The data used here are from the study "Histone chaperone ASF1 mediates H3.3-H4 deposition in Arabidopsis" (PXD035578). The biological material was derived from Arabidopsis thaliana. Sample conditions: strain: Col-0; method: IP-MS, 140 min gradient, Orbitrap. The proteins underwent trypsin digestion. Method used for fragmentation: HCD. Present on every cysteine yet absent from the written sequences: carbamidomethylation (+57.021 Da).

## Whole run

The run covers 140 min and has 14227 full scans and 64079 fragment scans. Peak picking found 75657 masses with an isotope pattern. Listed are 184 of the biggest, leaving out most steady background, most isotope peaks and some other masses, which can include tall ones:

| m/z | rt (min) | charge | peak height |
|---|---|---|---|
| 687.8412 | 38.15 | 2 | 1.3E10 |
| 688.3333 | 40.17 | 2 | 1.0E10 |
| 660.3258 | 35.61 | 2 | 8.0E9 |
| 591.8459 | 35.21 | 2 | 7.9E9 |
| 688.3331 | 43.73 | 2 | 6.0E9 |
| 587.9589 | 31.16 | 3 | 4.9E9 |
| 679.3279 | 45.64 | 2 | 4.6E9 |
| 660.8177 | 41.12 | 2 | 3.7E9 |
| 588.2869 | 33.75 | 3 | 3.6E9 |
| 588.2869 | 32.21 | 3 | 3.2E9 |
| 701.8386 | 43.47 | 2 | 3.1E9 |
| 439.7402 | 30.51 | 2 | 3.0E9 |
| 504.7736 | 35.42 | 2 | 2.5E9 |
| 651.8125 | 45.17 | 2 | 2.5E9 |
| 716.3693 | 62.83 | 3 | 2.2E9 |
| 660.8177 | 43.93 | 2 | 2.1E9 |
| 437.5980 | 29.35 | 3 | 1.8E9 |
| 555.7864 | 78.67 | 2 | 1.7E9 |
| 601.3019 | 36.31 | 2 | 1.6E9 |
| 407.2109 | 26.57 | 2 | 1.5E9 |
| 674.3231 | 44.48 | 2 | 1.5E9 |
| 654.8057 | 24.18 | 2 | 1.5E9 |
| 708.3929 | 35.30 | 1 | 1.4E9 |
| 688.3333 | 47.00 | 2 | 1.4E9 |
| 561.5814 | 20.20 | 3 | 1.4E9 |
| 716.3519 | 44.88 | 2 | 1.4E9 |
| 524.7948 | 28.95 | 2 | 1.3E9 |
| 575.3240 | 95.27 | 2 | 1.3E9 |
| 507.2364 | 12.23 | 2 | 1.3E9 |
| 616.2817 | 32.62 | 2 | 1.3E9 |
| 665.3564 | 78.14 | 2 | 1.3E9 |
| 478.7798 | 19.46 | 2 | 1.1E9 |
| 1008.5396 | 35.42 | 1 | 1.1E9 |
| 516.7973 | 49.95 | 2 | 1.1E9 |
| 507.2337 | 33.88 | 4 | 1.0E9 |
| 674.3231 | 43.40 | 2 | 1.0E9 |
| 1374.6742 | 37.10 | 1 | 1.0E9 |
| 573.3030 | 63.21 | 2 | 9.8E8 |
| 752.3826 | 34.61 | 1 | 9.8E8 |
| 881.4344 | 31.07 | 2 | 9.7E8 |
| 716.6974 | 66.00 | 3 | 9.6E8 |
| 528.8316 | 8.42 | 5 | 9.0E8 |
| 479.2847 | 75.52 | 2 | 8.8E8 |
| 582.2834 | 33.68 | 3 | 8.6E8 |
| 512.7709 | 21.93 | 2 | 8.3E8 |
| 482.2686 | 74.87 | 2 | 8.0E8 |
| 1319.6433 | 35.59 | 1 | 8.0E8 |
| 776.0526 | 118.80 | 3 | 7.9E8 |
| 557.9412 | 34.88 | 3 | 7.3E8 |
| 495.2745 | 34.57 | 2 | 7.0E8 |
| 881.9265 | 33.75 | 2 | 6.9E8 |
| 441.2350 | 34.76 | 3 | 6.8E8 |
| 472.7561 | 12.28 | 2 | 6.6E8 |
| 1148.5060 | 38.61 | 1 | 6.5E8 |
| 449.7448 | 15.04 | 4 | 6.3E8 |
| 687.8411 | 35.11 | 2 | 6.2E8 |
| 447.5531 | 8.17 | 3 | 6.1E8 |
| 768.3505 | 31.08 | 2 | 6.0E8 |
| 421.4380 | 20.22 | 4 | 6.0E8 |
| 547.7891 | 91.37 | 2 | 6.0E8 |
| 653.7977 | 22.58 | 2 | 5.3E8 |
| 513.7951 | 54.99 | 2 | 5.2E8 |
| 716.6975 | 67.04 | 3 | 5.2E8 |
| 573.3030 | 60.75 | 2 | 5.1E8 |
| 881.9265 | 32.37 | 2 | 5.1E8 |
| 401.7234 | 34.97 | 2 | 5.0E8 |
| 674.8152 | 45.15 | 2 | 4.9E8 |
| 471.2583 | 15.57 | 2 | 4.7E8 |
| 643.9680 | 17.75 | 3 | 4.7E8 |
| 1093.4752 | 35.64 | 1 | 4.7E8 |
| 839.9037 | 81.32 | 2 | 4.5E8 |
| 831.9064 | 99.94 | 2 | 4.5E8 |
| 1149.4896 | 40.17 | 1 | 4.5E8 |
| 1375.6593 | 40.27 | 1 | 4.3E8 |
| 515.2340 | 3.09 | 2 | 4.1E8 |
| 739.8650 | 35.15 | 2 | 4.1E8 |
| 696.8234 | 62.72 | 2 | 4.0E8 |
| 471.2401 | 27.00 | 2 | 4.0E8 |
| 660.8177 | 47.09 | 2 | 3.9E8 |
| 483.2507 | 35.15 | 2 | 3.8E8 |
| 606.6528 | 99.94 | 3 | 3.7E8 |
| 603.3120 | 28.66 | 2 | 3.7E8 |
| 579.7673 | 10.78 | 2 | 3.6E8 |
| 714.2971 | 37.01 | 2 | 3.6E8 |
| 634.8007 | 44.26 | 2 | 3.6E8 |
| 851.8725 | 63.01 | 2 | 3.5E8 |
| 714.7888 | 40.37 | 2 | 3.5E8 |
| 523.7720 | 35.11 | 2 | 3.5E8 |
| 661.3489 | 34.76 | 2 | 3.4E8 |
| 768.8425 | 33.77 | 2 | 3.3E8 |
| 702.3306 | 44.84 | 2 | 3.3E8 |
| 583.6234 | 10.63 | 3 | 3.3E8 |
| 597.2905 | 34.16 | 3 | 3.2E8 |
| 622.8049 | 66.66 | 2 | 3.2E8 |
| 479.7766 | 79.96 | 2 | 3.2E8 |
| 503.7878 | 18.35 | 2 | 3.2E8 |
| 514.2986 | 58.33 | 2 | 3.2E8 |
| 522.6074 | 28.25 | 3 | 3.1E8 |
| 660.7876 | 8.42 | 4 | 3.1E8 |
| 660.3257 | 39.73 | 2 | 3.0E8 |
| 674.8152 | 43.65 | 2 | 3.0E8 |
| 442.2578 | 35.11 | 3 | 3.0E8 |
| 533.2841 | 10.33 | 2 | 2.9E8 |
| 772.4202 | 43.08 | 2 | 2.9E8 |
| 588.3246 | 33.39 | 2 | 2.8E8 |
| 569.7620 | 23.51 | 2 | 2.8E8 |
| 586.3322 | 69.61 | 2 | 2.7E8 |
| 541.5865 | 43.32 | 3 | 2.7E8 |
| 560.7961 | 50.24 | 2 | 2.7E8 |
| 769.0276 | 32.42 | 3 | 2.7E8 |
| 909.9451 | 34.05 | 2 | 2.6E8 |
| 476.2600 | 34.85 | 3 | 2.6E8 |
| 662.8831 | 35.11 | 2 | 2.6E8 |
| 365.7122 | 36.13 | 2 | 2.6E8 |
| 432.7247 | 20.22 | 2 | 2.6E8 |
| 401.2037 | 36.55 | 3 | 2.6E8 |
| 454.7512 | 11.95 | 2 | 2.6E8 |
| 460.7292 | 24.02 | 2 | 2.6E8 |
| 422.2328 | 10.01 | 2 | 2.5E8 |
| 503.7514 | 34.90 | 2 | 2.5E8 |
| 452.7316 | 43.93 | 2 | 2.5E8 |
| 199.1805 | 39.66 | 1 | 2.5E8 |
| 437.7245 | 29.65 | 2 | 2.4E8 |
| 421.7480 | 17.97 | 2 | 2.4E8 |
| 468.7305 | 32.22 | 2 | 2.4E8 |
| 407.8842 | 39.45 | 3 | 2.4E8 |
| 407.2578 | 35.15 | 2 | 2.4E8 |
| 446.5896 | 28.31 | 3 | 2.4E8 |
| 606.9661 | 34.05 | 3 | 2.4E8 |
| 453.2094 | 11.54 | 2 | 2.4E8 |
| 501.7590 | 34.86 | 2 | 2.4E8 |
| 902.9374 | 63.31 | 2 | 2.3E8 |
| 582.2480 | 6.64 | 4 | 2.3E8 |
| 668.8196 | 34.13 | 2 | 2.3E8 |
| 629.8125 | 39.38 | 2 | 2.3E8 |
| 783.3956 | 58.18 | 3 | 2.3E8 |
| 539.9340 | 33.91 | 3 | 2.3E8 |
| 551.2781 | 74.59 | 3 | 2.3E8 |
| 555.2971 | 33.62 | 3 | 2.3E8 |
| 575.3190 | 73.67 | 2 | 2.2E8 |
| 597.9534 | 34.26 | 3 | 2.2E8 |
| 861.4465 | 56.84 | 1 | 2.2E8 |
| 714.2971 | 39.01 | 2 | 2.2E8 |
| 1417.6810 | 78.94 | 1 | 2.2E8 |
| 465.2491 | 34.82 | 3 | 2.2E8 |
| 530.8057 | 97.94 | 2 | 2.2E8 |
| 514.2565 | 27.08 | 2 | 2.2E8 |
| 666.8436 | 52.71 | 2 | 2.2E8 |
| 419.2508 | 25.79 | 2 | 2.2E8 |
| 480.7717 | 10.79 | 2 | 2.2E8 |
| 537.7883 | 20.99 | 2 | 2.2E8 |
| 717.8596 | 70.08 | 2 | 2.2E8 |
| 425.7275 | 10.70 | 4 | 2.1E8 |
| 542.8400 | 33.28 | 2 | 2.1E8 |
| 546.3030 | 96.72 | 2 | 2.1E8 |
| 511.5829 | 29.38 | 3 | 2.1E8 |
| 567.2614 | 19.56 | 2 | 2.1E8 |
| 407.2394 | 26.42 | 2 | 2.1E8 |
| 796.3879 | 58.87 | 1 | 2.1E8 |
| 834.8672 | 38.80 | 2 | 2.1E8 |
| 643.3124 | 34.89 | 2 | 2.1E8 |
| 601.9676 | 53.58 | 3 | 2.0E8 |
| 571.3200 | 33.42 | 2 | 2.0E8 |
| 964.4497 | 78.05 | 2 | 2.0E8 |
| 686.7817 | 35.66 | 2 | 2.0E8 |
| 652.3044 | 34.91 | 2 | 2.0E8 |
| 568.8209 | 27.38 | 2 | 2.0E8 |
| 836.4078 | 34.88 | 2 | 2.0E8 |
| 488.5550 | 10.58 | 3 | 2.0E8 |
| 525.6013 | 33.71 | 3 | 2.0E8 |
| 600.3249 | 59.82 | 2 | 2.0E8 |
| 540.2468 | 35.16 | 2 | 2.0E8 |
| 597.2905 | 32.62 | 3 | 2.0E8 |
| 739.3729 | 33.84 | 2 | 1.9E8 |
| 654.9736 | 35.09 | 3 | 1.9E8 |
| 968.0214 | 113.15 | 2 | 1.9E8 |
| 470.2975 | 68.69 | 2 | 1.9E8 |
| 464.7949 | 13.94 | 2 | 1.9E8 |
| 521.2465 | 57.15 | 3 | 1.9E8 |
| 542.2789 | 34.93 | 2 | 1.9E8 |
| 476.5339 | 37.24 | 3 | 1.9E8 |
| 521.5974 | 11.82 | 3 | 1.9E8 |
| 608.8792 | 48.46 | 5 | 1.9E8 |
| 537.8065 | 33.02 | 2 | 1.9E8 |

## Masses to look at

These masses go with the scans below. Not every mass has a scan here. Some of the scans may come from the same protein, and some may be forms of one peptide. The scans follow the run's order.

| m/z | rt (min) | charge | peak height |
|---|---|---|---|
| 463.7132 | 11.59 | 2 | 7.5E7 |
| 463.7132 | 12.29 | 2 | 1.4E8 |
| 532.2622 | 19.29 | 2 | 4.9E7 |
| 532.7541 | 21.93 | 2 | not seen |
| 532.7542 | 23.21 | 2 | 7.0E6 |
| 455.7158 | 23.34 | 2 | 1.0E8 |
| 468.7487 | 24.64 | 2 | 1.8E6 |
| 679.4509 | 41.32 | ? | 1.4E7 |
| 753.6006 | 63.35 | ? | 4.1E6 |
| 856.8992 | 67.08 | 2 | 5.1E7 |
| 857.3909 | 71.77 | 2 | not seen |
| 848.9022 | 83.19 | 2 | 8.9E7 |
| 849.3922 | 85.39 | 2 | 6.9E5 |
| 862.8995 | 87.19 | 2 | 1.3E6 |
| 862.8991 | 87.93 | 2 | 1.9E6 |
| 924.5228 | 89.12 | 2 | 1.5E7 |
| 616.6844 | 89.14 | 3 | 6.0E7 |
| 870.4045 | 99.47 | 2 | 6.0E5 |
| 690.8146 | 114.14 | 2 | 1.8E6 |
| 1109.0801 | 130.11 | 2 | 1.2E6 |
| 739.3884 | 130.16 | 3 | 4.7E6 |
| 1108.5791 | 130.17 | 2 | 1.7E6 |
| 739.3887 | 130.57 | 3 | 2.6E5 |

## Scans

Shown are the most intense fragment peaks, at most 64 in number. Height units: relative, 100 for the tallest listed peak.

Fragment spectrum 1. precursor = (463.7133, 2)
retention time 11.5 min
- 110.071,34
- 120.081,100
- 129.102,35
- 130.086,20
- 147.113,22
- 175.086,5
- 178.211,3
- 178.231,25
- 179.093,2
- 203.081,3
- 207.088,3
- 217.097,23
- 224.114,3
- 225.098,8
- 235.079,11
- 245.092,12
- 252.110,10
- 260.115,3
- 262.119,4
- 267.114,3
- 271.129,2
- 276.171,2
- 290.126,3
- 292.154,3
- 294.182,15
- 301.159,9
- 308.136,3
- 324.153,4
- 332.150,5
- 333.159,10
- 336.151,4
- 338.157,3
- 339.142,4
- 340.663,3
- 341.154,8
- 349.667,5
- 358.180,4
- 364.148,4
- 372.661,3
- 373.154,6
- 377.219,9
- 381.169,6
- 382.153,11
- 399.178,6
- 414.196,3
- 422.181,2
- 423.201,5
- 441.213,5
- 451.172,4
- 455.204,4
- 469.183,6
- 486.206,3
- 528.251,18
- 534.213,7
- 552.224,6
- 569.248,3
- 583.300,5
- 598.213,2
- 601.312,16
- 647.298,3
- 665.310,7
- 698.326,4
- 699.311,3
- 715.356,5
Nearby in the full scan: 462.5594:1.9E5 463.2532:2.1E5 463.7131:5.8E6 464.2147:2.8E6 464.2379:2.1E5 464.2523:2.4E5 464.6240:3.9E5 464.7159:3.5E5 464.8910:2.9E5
Peaks accounted for: y1 = 147.113, y2 = 294.182, y3 = 441.213, y4 = 528.251, y5 = 665.310, y5^2 = 333.159, b2 = 262.119, b3 = 399.178, b4 = 486.206, y1-H2O = 129.102, y1-NH3 = 130.086, y2-H2O = 276.171, y3-CH4SO = 377.219, y5-CH4SO = 601.312, y5-H2O = 647.298, y5-CH4SO^2 = 301.159, y5-H2O^2 = 324.153, y6-CH4SO = 715.356, b2-NH3 = 245.092, b3-H2O = 381.169, b3-NH3 = 382.153, b4-NH3 = 469.183, b5-CH4SO = 569.248, prec-NH3^2 = 455.204, internal-HS-H2O = 207.088, internal-NH-CO = 224.114, internal-HS = 225.098, internal-NH = 252.110, internal-NHS = 339.142, imm. H = 110.071, imm. F = 120.081
Candidate sequences:
1. FNHSM(+15.99)FK (near certain, 99%)

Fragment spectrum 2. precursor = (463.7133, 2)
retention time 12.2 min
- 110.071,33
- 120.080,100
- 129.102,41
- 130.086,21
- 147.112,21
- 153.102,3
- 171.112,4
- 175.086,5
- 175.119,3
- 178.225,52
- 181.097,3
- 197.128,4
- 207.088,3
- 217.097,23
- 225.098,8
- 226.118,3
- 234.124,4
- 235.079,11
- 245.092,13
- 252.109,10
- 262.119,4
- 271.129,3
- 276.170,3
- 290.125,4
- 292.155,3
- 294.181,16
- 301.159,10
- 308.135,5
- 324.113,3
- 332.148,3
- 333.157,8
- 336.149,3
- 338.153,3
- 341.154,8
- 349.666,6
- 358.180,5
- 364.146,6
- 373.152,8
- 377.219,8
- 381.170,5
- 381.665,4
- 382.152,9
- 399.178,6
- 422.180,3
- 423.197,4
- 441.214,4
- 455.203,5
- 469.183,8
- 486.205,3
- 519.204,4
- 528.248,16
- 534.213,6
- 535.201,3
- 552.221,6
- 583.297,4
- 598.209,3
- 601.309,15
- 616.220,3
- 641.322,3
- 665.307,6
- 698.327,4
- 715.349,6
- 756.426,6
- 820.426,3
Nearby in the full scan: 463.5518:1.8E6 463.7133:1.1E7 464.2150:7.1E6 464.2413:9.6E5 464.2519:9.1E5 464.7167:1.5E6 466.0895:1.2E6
The same precursor as scan 1. The peaks in common include that scan's b3, b4, y1, y2, y3, y4, y5 and y5^2.
Peaks accounted for: y1 = 147.112, y2 = 294.181, y3 = 441.214, y4 = 528.248, y5 = 665.307, y5^2 = 333.157, b2 = 262.119, b3 = 399.178, b4 = 486.205, y1-H2O = 129.102, y1-NH3 = 130.086, y2-H2O = 276.170, y3-CH4SO = 377.219, y5-CH4SO = 601.309, y5-CH4SO^2 = 301.159, y6-CH4SO = 715.349, y6-NH3^2 = 381.665, b2-NH3 = 245.092, b3-H2O = 381.170, b3-NH3 = 382.152, b4-NH3 = 469.183, b5-NH3 = 616.220, a2 = 234.124, prec-NH3^2 = 455.203, internal-HS-H2O = 207.088, internal-HS = 225.098, internal-NH = 252.109, internal-HSM(+15.99)F = 519.204, imm. H = 110.071, imm. F = 120.080
Candidate sequences:
1. FNHSM(+15.99)FK (near certain, 99%)

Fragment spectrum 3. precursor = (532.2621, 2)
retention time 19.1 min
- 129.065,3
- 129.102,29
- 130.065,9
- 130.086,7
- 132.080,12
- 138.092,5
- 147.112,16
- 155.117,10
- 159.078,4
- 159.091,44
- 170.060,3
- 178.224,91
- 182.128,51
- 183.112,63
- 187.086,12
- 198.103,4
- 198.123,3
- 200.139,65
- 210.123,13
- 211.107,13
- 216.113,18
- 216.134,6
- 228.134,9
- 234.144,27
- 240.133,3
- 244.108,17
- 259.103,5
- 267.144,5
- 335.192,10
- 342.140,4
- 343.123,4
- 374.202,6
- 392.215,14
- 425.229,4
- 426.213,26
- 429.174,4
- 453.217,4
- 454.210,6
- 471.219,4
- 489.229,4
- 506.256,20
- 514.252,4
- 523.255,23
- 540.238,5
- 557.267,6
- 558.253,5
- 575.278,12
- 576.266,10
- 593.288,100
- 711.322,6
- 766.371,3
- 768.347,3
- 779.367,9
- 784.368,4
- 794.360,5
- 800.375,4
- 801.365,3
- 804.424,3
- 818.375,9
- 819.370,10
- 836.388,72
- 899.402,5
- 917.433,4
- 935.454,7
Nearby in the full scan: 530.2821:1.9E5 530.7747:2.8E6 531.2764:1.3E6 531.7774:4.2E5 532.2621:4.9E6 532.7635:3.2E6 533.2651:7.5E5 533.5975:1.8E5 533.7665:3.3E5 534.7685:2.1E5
Peaks accounted for: y1 = 147.112, y2 = 234.144, y3 = 335.192, y4 = 392.215, y5 = 506.256, y6 = 593.288, y7 = 779.367, y8 = 836.388, y9 = 935.454, b2 = 228.134, y1-H2O = 129.102, y1-NH3 = 130.086, y2-H2O = 216.134, y4-H2O = 374.202, y5-NH3 = 489.229, y6-H2O = 575.278, y6-NH3 = 576.266, y8-H2O = 818.375, b2-H2O = 210.123, b2-NH3 = 211.107, b3-H2O = 267.144, b4-NH3 = 454.210, b7-H2O = 711.322, b9-H2O = 899.402, a2 = 200.139, prec-H2O^2 = 523.255, internal-GT = 159.078, internal-GW-CO = 216.113, internal-GW = 244.108, internal-SNG = 259.103, imm. W = 159.091
Candidate sequences:
1. QVGWSNGTSK (near certain, 99%)

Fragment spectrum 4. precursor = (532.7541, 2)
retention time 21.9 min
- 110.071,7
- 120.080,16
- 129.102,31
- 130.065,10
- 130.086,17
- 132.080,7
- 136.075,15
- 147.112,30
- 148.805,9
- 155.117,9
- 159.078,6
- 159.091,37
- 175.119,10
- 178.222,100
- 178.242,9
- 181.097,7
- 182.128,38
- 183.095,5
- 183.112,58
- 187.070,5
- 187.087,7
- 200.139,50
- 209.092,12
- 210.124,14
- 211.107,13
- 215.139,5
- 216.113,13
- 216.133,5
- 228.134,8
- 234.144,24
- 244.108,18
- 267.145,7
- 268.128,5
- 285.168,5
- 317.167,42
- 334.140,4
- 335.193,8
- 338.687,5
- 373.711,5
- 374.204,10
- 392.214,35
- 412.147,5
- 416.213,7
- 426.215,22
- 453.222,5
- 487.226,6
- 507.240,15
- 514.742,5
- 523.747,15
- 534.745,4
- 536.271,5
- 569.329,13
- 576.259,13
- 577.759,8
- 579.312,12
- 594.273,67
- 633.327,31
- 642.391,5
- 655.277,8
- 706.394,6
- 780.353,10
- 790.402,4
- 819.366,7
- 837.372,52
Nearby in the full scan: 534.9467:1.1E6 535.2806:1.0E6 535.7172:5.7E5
Relative to scan 3, the neutral mass is about 0.98 Da heavier. The peaks in common include that scan's b2, y1, y2, y3 and y4. Shifted by that mass: that scan's y5 to 507.240, y6 to 594.273, y7 to 780.353, y8 to 837.372.
Peaks accounted for: y1 = 147.112, y2 = 234.144, y3 = 335.193, y4 = 392.214, y5 = 507.240, y6 = 594.273, y7 = 780.353, y8 = 837.372, b2 = 228.134, y1-H2O = 129.102, y1-NH3 = 130.086, y2-H2O = 216.133, y4-H2O = 374.204, y6-H2O = 576.259, y8-H2O = 819.366, b2-H2O = 210.124, b2-NH3 = 211.107, b3-H2O = 267.145, b3-NH3 = 268.128, b4-H2O = 453.222, b6-H2O = 655.277, a2 = 200.139, prec-H2O^2 = 523.747, internal-GT = 159.078, internal-GW-CO = 216.113, internal-GW = 244.108, imm. W = 159.091
Candidate sequences:
1. QVGWSN(+0.98)GTSK (near certain, 99%)

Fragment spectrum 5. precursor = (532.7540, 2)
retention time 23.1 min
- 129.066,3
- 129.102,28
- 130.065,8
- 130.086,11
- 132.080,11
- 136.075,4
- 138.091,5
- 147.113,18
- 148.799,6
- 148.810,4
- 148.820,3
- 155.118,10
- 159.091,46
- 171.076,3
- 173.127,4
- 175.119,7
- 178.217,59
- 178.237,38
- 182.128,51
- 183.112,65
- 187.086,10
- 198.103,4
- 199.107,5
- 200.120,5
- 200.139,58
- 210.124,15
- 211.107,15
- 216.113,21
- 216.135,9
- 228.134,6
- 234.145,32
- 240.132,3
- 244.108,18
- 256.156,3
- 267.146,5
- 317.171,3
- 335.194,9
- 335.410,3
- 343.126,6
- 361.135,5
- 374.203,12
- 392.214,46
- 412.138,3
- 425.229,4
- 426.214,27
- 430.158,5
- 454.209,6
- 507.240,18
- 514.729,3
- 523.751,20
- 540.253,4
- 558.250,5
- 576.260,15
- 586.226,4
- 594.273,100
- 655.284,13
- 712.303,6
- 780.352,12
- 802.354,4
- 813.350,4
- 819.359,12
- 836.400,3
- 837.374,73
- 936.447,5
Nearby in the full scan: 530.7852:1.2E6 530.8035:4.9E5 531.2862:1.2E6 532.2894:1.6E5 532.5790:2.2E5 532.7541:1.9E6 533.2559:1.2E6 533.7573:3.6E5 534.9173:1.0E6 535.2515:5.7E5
The same precursor as scan 4. Recurring here: scan 4's y1, y2, y3, y4, y5, y6, y7 and y8.
Peaks accounted for: y1 = 147.113, y2 = 234.145, y3 = 335.194, y4 = 392.214, y5 = 507.240, y6 = 594.273, y7 = 780.352, y8 = 837.374, y9 = 936.447, b2 = 228.134, y1-H2O = 129.102, y1-NH3 = 130.086, y2-H2O = 216.135, y4-H2O = 374.203, y6-H2O = 576.260, y8-H2O = 819.359, b2-H2O = 210.124, b2-NH3 = 211.107, b3-H2O = 267.146, b4-NH3 = 454.209, b5-H2O = 540.253, b6-H2O = 655.284, b7-H2O = 712.303, b8-H2O = 813.350, a2 = 200.139, prec-H2O^2 = 523.751, internal-GW-CO = 216.113, internal-GW = 244.108, internal-SN(+0.98)GT = 361.135, imm. W = 159.091
Candidate sequences:
1. QVGWSN(+0.98)GTSK (near certain, 99%)

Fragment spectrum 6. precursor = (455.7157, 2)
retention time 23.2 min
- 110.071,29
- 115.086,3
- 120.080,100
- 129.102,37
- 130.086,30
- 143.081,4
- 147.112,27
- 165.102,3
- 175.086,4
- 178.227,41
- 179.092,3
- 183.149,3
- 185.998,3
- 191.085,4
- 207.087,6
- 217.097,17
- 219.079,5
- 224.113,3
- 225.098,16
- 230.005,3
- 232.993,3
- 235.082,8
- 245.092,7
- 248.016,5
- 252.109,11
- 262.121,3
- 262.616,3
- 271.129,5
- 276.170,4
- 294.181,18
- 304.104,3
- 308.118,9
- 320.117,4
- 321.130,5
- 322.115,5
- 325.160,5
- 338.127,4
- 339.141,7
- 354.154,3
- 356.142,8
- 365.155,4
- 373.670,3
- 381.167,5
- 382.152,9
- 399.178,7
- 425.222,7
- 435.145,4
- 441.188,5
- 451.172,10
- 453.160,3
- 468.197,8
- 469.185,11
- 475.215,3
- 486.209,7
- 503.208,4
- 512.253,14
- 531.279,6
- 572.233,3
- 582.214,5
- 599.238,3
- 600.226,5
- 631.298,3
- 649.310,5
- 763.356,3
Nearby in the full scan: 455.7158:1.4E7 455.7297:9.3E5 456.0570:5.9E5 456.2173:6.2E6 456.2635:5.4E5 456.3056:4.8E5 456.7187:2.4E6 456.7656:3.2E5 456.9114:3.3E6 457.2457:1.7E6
Against scan 1, the neutral mass is about 16.00 Da lighter. Recurring here: scan 1's b2, b3, b4, y1 and y2. Shifted by that mass, divided by the ion's charge: scan 1's y3 to 425.222, y4 to 512.253, y5 to 649.310, y5^2 to 325.160.
Peaks accounted for: y1 = 147.112, y2 = 294.181, y3 = 425.222, y4 = 512.253, y5 = 649.310, y5^2 = 325.160, y6 = 763.356, b2 = 262.121, b3 = 399.178, b4 = 486.209, y1-H2O = 129.102, y1-NH3 = 130.086, y2-H2O = 276.170, y5-H2O = 631.298, y6-NH3^2 = 373.670, b2-NH3 = 245.092, b3-H2O = 381.167, b3-NH3 = 382.152, b4-H2O = 468.197, b4-NH3 = 469.185, b5-H2O = 599.238, b5-NH3 = 600.226, internal-SM-CO = 191.085, internal-HS-H2O = 207.087, internal-SM = 219.079, internal-NH-CO = 224.113, internal-HS = 225.098, internal-NH = 252.109, internal-NHS-H2O = 321.130, internal-NHS = 339.141, internal-HSMF = 503.208, imm. H = 110.071, imm. F = 120.080
Candidate sequences:
1. FNHSMFK (near certain, 99%)

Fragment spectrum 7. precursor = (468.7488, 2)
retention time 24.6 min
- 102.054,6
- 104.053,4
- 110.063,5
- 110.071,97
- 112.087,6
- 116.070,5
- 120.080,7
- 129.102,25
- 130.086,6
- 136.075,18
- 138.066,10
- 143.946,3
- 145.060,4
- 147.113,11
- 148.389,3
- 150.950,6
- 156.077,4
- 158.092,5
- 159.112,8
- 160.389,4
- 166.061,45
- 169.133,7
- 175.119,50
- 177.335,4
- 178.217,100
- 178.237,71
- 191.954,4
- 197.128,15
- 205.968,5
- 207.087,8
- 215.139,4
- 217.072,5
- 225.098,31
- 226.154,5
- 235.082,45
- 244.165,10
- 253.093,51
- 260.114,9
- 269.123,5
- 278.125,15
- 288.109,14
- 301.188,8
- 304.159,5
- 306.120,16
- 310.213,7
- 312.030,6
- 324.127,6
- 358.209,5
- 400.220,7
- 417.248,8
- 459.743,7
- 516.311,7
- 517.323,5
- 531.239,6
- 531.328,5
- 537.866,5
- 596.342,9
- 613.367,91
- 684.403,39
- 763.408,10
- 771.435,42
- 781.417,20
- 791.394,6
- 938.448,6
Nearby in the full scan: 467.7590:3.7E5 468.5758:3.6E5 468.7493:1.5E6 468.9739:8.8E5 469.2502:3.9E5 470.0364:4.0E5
Peaks accounted for: y1 = 175.119, y2 = 304.159, y3 = 417.248, y4 = 516.311, y5 = 613.367, y6 = 684.403, y7 = 771.435, b1 = 166.061, b2 = 253.093, b3 = 324.127, y1-NH3 = 158.092, y3-NH3 = 400.220, y5-NH3 = 596.342, b2-H2O = 235.082, b3-H2O = 306.120, a1 = 138.066, a2 = 225.098, prec-H2O^2 = 459.743, internal-PV-CO = 169.133, internal-PV = 197.128, internal-PVL = 310.213, imm. E = 102.054, imm. H = 110.071, imm. R-NH3 = 112.087
Candidate sequences:
1. (+27.99)-HSAPVLER (very likely, 90%)

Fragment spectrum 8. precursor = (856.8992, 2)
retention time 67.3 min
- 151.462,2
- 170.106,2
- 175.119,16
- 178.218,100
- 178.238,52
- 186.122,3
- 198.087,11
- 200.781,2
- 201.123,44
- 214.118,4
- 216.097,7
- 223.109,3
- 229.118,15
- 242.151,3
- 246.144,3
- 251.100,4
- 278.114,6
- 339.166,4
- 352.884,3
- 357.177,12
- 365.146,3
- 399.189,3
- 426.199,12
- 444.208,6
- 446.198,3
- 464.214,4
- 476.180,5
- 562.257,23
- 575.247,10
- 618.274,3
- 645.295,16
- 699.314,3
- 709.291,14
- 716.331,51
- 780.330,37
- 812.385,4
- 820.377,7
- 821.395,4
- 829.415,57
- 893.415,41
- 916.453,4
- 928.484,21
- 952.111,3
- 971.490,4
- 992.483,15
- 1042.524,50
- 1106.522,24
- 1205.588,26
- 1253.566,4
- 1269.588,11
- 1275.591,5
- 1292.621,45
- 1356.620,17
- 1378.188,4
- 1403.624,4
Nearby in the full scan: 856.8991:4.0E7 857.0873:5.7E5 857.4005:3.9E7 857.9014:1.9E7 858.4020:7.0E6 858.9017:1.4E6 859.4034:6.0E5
Peaks accounted for: y1 = 175.119, y5 = 562.257, y6 = 709.291, y7 = 780.330, y8 = 893.415, y9 = 992.483, y10 = 1106.522, y11 = 1269.588, y12 = 1356.620, b2 = 229.118, b3 = 357.177, b4 = 444.208, b7 = 820.377, y6-CH4SO = 645.295, y7-CH4SO = 716.331, y8-CH4SO = 829.415, y9-CH4SO = 928.484, y10-CH4SO = 1042.524, y11-CH4SO = 1205.588, y12-CH4SO = 1292.621, b3-H2O = 339.166, b4-H2O = 426.199, a2 = 201.123, internal-SYN = 365.146, internal-SYNV = 464.214
Candidate sequences:
1. DLQSYNVIAM(+15.99)GSQDR (near certain, 99%)

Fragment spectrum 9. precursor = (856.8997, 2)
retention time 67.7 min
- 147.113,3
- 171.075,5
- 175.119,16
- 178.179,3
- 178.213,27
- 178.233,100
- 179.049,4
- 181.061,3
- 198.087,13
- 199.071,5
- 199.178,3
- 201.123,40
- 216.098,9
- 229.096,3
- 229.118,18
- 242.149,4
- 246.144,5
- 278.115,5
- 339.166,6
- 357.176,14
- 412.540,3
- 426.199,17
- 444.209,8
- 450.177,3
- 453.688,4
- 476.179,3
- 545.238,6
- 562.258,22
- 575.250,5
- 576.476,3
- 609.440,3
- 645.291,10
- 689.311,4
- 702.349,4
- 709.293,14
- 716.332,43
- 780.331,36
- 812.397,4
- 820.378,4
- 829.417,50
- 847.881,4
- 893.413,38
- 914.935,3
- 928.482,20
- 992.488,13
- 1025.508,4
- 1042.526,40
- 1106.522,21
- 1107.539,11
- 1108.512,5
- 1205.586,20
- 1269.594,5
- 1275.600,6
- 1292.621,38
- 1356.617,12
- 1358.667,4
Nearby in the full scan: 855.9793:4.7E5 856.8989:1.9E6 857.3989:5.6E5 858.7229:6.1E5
The same precursor as scan 8 and at about the same time. Shared peaks include scan 8's y5, y6, y7, y8, y9, y10, y11 and y12.
Peaks accounted for: y1 = 175.119, y5 = 562.258, y6 = 709.293, y7 = 780.331, y8 = 893.413, y9 = 992.488, y10 = 1106.522, y11 = 1269.594, y12 = 1356.617, b2 = 229.118, b3 = 357.176, b4 = 444.209, b7 = 820.378, y6-CH4SO = 645.291, y7-CH4SO = 716.332, y8-CH4SO = 829.417, y9-CH4SO = 928.482, y10-CH4SO = 1042.526, y11-CH4SO = 1205.586, y12-CH4SO = 1292.621, b3-H2O = 339.166, b4-H2O = 426.199, a2 = 201.123
Candidate sequences:
1. DLQSYNVIAM(+15.99)GSQDR (near certain, 99%)

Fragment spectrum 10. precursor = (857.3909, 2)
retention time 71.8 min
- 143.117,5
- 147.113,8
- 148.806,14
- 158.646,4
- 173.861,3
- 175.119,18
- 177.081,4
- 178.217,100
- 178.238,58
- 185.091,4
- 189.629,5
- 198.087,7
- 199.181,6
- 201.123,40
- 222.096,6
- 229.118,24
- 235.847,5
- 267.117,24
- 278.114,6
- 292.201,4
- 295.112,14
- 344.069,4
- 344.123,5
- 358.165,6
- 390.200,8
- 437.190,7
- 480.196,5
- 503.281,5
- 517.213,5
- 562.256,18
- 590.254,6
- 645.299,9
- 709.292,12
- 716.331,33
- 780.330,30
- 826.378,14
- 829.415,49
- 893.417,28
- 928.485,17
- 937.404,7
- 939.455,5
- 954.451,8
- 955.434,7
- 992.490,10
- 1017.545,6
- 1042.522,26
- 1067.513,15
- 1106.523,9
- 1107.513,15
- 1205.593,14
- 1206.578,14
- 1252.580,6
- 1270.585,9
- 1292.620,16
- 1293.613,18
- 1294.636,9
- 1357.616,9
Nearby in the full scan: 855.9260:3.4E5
Compared with scan 9, the neutral mass is about 0.98 Da heavier. The peaks in common include scan 9's b2, y1, y5, y6, y7, y8 and y9. Moved by the same mass: that scan's y10 to 1107.513, y11 to 1270.585, y12 to 1357.616.
Peaks accounted for: y1 = 175.119, y5 = 562.256, y6 = 709.292, y7 = 780.330, y8 = 893.417, y9 = 992.490, y10 = 1107.513, y11 = 1270.585, y12 = 1357.616, b2 = 229.118, y6-CH4SO = 645.299, y7-CH4SO = 716.331, y8-CH4SO = 829.415, y9-CH4SO = 928.485, y11-CH4SO = 1206.578, y11-H2O = 1252.580, y12-CH4SO = 1293.613, b5-NH3 = 590.254, a2 = 201.123
Candidate sequences:
1. DLQSYN(+0.98)VIAM(+15.99)GSQDR (very likely, 90%)
2. DLQ(+0.98)SYNVIAM(+15.99)GSQDR (long shot, 5%)
The site of the modification is ambiguous.

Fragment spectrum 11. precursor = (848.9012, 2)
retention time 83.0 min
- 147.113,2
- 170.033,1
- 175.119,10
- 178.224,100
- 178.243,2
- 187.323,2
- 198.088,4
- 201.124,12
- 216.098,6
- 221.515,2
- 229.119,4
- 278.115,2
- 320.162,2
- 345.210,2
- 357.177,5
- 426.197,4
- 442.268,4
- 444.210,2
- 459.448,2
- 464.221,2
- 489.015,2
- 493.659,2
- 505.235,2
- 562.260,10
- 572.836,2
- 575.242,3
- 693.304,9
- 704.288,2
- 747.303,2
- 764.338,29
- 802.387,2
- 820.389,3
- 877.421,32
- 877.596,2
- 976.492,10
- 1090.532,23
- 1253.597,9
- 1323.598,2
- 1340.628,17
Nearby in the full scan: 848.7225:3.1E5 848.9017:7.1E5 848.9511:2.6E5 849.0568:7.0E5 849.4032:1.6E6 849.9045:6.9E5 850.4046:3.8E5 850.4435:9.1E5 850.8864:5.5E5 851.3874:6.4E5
Relative to scan 8, the neutral mass is about 16.00 Da lighter. The peaks in common include scan 8's b2, b3, b4, b7, y1 and y5. Moved by the same mass: scan 8's y6 to 693.304, y7 to 764.338, y8 to 877.421, y9 to 976.492, y10 to 1090.532.
Peaks accounted for: y1 = 175.119, y4 = 505.235, y5 = 562.260, y6 = 693.304, y7 = 764.338, y8 = 877.421, y9 = 976.492, y10 = 1090.532, y11 = 1253.597, y12 = 1340.628, b2 = 229.119, b3 = 357.177, b4 = 444.210, b7 = 820.389, y7-NH3 = 747.303, y12-NH3 = 1323.598, b4-H2O = 426.197, b6-NH3 = 704.288, a2 = 201.124, internal-QS-H2O = 198.088, internal-QS = 216.098, internal-YN = 278.115
Candidate sequences:
1. DLQSYNVIAMGSQDR (near certain, 99%)

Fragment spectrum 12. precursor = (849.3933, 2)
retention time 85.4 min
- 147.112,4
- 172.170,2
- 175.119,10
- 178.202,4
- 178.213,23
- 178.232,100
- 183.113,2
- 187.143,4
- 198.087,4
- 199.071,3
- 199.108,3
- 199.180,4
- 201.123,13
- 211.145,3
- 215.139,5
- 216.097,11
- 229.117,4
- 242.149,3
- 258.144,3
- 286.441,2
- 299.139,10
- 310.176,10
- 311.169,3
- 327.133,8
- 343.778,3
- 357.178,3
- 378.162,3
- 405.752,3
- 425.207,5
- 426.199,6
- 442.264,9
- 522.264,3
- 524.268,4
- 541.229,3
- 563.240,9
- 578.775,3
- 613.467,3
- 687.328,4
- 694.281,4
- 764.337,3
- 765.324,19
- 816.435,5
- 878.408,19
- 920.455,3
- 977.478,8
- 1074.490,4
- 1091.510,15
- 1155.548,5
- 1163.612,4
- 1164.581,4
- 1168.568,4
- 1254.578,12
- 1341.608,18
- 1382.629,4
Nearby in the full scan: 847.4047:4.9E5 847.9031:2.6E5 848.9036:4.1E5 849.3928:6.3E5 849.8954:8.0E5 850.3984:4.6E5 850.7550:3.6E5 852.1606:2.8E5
Relative to scan 11, the neutral mass is about 0.98 Da heavier. Shared peaks include that scan's b2, b3 and y1. Shifted by that mass: scan 11's y5 to 563.240, y6 to 694.281, y7 to 765.324, y8 to 878.408, y9 to 977.478.
Peaks accounted for: y1 = 175.119, y5 = 563.240, y6 = 694.281, y7 = 765.324, y8 = 878.408, y9 = 977.478, y10 = 1091.510, y11 = 1254.578, y12 = 1341.608, b2 = 229.117, b3 = 357.178, y10-NH3 = 1074.490, b4-H2O = 426.199, a2 = 201.123
Candidate sequences:
1. DLQSYNVIAMGSQ(+0.98)DR (very likely, 95%)

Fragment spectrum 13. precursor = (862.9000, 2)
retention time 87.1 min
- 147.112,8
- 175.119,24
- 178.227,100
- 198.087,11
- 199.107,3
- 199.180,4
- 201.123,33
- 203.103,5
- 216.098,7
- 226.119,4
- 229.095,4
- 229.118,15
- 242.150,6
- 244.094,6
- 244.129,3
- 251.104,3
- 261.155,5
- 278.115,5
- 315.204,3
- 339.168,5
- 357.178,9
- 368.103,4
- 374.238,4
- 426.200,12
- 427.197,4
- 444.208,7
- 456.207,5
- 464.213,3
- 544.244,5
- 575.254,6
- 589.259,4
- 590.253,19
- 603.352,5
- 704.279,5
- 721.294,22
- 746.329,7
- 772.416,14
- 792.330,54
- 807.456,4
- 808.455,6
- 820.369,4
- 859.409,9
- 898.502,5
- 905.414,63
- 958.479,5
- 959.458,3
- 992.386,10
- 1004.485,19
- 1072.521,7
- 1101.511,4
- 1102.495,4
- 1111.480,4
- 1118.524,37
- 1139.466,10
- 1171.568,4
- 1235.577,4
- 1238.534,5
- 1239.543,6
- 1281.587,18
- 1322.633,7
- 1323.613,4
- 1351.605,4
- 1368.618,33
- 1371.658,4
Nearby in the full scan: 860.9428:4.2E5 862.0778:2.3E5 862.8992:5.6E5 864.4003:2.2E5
Compared with scan 11, the neutral mass is about 28.00 Da heavier. The peaks in common include scan 11's b2, b3, b4 and y1. Moved by the same mass: scan 11's y5 to 590.253, y6 to 721.294, y7 to 792.330, y8 to 905.414, y10 to 1118.524.
Peaks accounted for: y1 = 175.119, y5 = 590.253, y6 = 721.294, y7 = 792.330, y8 = 905.414, y10 = 1118.524, y11 = 1281.587, y12 = 1368.618, b2 = 229.118, b3 = 357.178, b4 = 444.208, y12-NH3 = 1351.605, b3-H2O = 339.168, b4-H2O = 426.200, b5-H2O = 589.259, a2 = 201.123, internal-QS-H2O = 198.087, internal-QS = 216.098, internal-LQ = 242.150, internal-S(+27.99)Q = 244.094, internal-SY = 251.104, internal-YN = 278.115, internal-SYNV = 464.213
Candidate sequences:
1. DLQSYNVIAMGS(+27.99)QDR (very likely, 85%)

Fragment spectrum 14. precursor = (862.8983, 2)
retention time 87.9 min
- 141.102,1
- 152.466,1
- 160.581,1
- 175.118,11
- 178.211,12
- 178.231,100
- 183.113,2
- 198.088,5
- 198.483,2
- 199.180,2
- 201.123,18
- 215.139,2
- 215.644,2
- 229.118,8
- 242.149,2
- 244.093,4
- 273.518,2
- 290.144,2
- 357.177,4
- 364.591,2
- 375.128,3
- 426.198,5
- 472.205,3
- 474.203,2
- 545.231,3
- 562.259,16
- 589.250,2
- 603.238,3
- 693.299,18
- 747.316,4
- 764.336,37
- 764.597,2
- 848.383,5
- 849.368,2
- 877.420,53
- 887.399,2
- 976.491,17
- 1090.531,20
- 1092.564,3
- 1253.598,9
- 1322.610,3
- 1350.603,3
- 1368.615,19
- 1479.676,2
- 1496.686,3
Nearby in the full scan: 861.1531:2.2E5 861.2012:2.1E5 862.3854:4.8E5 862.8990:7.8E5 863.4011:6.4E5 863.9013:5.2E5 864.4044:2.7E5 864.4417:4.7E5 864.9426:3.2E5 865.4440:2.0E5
Same precursor as scan 13. A modification may sit on another residue here, which would move the fragments between the two sites. Recurring here: that scan's b2, b3, y1 and y12.
Peaks accounted for: y1 = 175.118, y2 = 290.144, y5 = 562.259, y6 = 693.299, y7 = 764.336, y8 = 877.420, y9 = 976.491, y10 = 1090.531, y11 = 1253.598, y12 = 1368.615, y13 = 1496.686, b2 = 229.118, b3 = 357.177, b4 = 472.205, b7 = 848.383, y5-NH3 = 545.231, y7-NH3 = 747.316, y12-H2O = 1350.603, a2 = 201.123, internal-LQ = 242.149, internal-QS(+27.99) = 244.093
Candidate sequences:
1. DLQS(+27.99)YNVIAMGSQDR (very likely, 90%)

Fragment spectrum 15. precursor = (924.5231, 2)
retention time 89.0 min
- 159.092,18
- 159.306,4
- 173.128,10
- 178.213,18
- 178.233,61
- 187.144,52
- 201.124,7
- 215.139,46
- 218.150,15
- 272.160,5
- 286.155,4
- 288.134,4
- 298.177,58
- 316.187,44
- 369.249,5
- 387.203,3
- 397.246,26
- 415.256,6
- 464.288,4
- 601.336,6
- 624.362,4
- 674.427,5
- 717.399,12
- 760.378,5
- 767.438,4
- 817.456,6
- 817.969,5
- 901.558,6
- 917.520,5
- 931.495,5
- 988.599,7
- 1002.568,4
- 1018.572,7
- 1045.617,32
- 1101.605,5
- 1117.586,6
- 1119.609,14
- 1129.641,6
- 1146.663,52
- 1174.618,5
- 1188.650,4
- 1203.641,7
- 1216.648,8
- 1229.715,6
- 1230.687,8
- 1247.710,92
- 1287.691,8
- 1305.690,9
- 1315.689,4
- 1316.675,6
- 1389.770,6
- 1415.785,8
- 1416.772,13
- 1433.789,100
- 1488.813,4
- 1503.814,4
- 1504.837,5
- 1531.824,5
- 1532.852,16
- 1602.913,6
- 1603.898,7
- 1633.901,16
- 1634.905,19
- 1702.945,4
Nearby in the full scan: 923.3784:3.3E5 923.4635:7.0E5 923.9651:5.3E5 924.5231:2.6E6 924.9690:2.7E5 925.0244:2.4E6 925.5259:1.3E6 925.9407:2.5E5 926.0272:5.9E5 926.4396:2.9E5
Peaks accounted for: y2 = 218.150, y4 = 464.288, y6 = 674.427, y8 = 901.558, y9 = 988.599, y10 = 1045.617, y11 = 1146.663, y12 = 1247.710, y12^2 = 624.362, y13 = 1433.789, y13^2 = 717.399, y14 = 1532.852, y15 = 1633.901, y15^2 = 817.456, b2 = 215.139, b3 = 316.187, b4 = 415.256, b5 = 601.336, b11 = 1174.618, b14 = 1531.824, y2-NH3 = 201.124, y11-NH3 = 1129.641, y12-H2O = 1229.715, y12-NH3 = 1230.687, y13-H2O = 1415.785, y13-NH3 = 1416.772, b3-H2O = 298.177, b4-H2O = 397.246, a2 = 187.144, internal-VW = 286.155, internal-WT = 288.134, internal-TVW = 387.203, imm. W = 159.092, y15+i = 1634.905
Candidate sequences:
1. TITVWTTGSARPLFVAK (near certain, 99%)

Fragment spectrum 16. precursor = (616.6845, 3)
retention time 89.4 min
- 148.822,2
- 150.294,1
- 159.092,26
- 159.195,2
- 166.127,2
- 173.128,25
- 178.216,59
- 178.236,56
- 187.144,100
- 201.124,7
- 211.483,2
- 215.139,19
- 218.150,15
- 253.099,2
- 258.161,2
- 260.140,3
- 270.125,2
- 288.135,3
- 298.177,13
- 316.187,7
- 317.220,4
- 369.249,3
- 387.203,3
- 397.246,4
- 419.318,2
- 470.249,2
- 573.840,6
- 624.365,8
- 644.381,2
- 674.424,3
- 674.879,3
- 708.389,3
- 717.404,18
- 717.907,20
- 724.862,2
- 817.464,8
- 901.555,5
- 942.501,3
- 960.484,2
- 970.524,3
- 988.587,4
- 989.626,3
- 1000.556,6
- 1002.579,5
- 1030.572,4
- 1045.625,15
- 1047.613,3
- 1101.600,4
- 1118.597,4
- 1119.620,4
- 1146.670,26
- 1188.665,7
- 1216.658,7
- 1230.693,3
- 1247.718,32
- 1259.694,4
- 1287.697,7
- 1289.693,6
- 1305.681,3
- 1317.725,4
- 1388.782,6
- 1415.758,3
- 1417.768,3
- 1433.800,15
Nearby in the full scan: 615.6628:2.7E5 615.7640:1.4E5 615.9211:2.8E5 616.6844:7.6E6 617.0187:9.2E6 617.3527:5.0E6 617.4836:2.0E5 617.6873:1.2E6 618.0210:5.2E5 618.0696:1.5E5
The same neutral mass as scan 15, in a different charge state and at about the same time. Recurring here: scan 15's y9, y10, y11, y12, y12^2, y13, y13^2 and y15^2.
Peaks accounted for: y2 = 218.150, y3 = 317.220, y6 = 674.424, y8 = 901.555, y9 = 988.587, y10 = 1045.625, y11 = 1146.670, y11^2 = 573.840, y12 = 1247.718, y12^2 = 624.365, y13 = 1433.800, y13^2 = 717.404, y15^2 = 817.464, b2 = 215.139, b3 = 316.187, y2-NH3 = 201.124, y12-NH3 = 1230.693, y13-H2O = 1415.758, y13-H2O^2 = 708.389, b3-H2O = 298.177, b4-H2O = 397.246, a2 = 187.144, internal-WT-CO = 260.140, internal-WT-H2O = 270.125, internal-WT = 288.135, internal-TVW = 387.203, imm. W = 159.092, y13^2+i = 717.907
Candidate sequences:
1. TITVWTTGSARPLFVAK (near certain, 99%)

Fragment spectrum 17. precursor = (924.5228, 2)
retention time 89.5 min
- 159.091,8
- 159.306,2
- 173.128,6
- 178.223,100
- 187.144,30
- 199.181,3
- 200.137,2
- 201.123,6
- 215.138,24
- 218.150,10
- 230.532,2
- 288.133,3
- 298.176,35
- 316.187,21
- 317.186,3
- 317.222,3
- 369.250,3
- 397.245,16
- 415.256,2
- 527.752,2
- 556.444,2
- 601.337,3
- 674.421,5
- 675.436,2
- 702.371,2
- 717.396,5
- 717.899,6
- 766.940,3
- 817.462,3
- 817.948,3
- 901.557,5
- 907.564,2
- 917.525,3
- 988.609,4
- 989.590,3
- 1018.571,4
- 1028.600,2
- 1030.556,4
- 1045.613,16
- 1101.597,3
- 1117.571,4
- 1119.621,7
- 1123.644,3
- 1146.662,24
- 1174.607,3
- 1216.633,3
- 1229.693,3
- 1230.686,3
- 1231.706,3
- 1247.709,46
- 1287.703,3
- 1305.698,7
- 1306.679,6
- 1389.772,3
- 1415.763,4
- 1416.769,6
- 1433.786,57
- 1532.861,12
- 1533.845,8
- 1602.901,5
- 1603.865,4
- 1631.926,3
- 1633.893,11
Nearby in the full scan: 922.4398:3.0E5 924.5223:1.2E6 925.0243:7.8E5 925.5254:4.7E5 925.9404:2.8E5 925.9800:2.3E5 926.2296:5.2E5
Same precursor as scan 15 and at about the same time. Shared peaks include scan 15's y10, y11, y12, y13, y13^2, y14, y15 and y15^2.
Peaks accounted for: y2 = 218.150, y3 = 317.222, y6 = 674.421, y8 = 901.557, y9 = 988.609, y10 = 1045.613, y11 = 1146.662, y12 = 1247.709, y13 = 1433.786, y13^2 = 717.396, y14 = 1532.861, y14^2 = 766.940, y15 = 1633.893, y15^2 = 817.462, b2 = 215.138, b3 = 316.187, b4 = 415.256, b5 = 601.337, b6 = 702.371, b11 = 1174.607, y2-H2O = 200.137, y2-NH3 = 201.123, y10-NH3 = 1028.600, y12-H2O = 1229.693, y12-NH3 = 1230.686, y13-H2O = 1415.763, y13-NH3 = 1416.769, b3-H2O = 298.176, b4-H2O = 397.245, a2 = 187.144, internal-WT = 288.133, imm. W = 159.091, y13^2+i = 717.899
Candidate sequences:
1. TITVWTTGSARPLFVAK (near certain, 99%)

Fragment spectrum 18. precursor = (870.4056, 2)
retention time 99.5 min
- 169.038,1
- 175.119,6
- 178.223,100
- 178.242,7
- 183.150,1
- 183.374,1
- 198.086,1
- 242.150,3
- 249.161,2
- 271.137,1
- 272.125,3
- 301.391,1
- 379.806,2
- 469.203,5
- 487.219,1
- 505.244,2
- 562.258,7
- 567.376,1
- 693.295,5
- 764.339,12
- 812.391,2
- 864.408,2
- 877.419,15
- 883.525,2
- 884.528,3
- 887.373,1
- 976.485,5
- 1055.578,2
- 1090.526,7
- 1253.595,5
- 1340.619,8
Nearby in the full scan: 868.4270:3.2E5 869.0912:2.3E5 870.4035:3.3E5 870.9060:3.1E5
Relative to scan 11, the neutral mass is about 43.01 Da heavier. Recurring here: scan 11's y4, y5, y6, y7, y8, y10, y11 and y12. Moved by the same mass: that scan's b2 to 272.125, b4 to 487.219.
Peaks accounted for: y1 = 175.119, y4 = 505.244, y5 = 562.258, y6 = 693.295, y7 = 764.339, y8 = 877.419, y10 = 1090.526, y11 = 1253.595, y12 = 1340.619, b2 = 272.125, b4 = 487.219, b8 = 976.485, b4-H2O = 469.203
Candidate sequences:
1. (+43.01)-DLQSYNVIAMGSQDR (very likely, 85%)

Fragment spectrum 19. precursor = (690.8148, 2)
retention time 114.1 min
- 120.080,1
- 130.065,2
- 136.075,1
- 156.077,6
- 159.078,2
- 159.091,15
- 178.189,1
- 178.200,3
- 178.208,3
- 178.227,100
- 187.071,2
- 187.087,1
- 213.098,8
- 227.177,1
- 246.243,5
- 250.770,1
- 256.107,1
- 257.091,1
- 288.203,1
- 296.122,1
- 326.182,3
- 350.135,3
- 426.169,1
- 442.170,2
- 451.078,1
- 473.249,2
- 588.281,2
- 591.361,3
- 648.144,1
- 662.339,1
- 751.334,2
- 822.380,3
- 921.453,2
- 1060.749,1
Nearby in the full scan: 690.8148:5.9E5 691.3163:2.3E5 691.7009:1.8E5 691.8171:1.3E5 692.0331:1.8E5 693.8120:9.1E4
Peaks accounted for: y1 = 156.077, y2 = 213.098, y3 = 326.182, y4 = 473.249, y5 = 588.281, y6 = 751.334, y7 = 822.380, y8 = 921.453, b2 = 187.071, b4-H2O = 442.170, a2 = 159.078, internal-AYD = 350.135, imm. F = 120.080, imm. Y = 136.075, imm. W = 159.091
Candidate sequences:
1. GEWSVAYDFLGH (near certain, 99%)

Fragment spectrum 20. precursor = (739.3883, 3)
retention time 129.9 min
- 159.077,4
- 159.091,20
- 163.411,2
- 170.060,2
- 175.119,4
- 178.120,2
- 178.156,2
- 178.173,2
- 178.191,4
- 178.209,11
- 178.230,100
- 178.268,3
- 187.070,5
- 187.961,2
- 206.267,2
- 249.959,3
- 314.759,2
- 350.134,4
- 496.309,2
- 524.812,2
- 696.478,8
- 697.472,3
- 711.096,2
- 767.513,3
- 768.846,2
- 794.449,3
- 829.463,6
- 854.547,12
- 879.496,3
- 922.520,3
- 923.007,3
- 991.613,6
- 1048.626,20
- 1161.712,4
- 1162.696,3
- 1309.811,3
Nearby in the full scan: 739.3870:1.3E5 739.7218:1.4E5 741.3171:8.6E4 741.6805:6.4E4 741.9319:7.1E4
Compared with scan 19, the neutral mass is about 835.53 Da heavier. Recurring here: scan 19's b2. Shifted by that mass: that scan's y1 to 991.613 (y9 here), y2 to 1048.626 (y10 here), y3 to 1161.712 (y11 here).
Peaks accounted for: y1 = 175.119, y6 = 696.478, y7 = 767.513, y8 = 854.547, y9 = 991.613, y9^2 = 496.309, y10 = 1048.626, y10^2 = 524.812, y11 = 1161.712, y15^2 = 829.463, y17^2 = 922.520, b2 = 187.070, a2 = 159.077, internal-AYD = 350.134, imm. W = 159.091
Candidate sequences:
1. GEWSVAYDFLGHSAPIIVVR (near certain, 99%)

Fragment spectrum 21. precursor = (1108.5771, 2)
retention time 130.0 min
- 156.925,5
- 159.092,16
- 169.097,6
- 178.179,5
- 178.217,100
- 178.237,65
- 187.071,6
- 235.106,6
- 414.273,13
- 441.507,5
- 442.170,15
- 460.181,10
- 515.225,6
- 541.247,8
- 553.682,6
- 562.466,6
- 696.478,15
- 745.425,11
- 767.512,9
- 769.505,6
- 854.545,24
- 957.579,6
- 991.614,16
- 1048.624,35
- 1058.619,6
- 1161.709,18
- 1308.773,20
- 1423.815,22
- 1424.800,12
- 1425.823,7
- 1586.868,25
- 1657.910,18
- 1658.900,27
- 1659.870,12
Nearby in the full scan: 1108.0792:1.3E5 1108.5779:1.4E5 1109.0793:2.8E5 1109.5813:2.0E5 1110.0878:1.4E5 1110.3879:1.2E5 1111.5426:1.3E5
Same neutral mass as scan 20, at another charge and at about the same time. Recurring here: scan 20's b2, y6, y7, y8, y9, y10 and y11.
Peaks accounted for: y6 = 696.478, y7 = 767.512, y8 = 854.545, y9 = 991.614, y10 = 1048.624, y11 = 1161.709, y12 = 1308.773, y13 = 1423.815, y14 = 1586.868, y15 = 1657.910, b2 = 187.071, b4 = 460.181, b4-H2O = 442.170, b5-H2O = 541.247, internal-AP = 169.097, internal-AY = 235.106, imm. W = 159.092, y15+i = 1658.900
Candidate sequences:
1. GEWSVAYDFLGHSAPIIVVR (near certain, 99%)

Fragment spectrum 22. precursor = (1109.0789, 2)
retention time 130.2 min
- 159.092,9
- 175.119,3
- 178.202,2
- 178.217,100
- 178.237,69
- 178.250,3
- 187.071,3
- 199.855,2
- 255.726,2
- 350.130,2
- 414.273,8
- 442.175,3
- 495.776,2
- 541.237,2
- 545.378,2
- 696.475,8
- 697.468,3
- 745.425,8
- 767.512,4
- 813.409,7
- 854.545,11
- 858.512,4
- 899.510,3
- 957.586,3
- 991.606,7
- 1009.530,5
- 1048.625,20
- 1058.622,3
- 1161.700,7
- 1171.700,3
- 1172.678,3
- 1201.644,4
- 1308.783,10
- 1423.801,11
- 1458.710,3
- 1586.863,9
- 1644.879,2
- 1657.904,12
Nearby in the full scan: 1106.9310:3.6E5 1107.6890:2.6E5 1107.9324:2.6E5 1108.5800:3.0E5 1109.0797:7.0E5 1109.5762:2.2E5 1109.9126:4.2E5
Peaks accounted for: y1 = 175.119, y6 = 696.475, y7 = 767.512, y8 = 854.545, y9 = 991.606, y10 = 1048.625, y11 = 1161.700, y12 = 1308.783, y13 = 1423.801, y14 = 1586.863, y15 = 1657.904, b2 = 187.071, b4-H2O = 442.175, b5-H2O = 541.237, imm. W = 159.092
Candidate sequences:
1. GEWSVAYDFLGHSAPIIVVR selected as M+1 (near certain, 99%)

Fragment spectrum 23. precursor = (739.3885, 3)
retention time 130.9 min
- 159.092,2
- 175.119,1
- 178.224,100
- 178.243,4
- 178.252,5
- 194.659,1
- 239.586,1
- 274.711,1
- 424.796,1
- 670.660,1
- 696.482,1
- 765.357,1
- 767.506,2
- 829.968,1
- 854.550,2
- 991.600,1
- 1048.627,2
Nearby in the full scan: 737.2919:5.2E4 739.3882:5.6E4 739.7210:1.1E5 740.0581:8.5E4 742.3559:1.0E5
Same precursor as scan 20. Shared peaks include that scan's y1, y6, y7, y8, y9 and y10.
Peaks accounted for: y1 = 175.119, y6 = 696.482, y7 = 767.506, y8 = 854.550, y9 = 991.600, y10 = 1048.627, imm. W = 159.092
Candidate sequences:
1. GEWSVAYDFLGHSAPIIVVR (very likely, 90%)

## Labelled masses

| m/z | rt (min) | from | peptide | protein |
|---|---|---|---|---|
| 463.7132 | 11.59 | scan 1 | FNHSM(+15.99)FK | HIRA |
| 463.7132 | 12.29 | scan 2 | FNHSM(+15.99)FK | HIRA |
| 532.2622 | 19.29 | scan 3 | QVGWSNGTSK | HIRA |
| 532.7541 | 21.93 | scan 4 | QVGWSN(+0.98)GTSK | HIRA |
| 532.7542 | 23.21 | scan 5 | QVGWSN(+0.98)GTSK | HIRA |
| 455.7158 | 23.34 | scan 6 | FNHSMFK | HIRA |
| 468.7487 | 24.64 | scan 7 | (+27.99)-HSAPVLER | HIRA |
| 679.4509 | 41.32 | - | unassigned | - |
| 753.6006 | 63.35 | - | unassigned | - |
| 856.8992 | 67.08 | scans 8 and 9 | DLQSYNVIAM(+15.99)GSQDR | HIRA |
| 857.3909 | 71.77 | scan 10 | DLQSYN(+0.98)VIAM(+15.99)GSQDR (site uncertain) | HIRA |
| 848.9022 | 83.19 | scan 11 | DLQSYNVIAMGSQDR | HIRA |
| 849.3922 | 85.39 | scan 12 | DLQSYNVIAMGSQ(+0.98)DR | HIRA |
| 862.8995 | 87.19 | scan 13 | DLQSYNVIAMGS(+27.99)QDR | HIRA |
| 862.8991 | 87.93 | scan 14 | DLQS(+27.99)YNVIAMGSQDR | HIRA |
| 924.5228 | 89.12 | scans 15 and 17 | TITVWTTGSARPLFVAK | HIRA |
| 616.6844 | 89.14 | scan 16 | TITVWTTGSARPLFVAK | HIRA |
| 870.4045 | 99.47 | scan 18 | (+43.01)-DLQSYNVIAMGSQDR | HIRA |
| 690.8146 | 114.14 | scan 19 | GEWSVAYDFLGH | HIRA |
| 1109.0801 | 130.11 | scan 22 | GEWSVAYDFLGHSAPIIVVR selected as M+1 | HIRA |
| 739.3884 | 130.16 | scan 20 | GEWSVAYDFLGHSAPIIVVR | HIRA |
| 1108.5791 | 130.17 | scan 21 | GEWSVAYDFLGHSAPIIVVR | HIRA |
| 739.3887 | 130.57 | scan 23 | GEWSVAYDFLGHSAPIIVVR | HIRA |

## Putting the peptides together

- Scans 1, 2, 3, 4, 5, 6, 7, 8, 9, 10, 11, 12, 13, 14, 15, 16, 17, 18, 19, 20, 21, 22 and 23: 7 peptides of Protein HIRA (HIRA, Q9LXN4). These scans cover residues 241-275, 286-295 and 300-331 of its 1024 residues.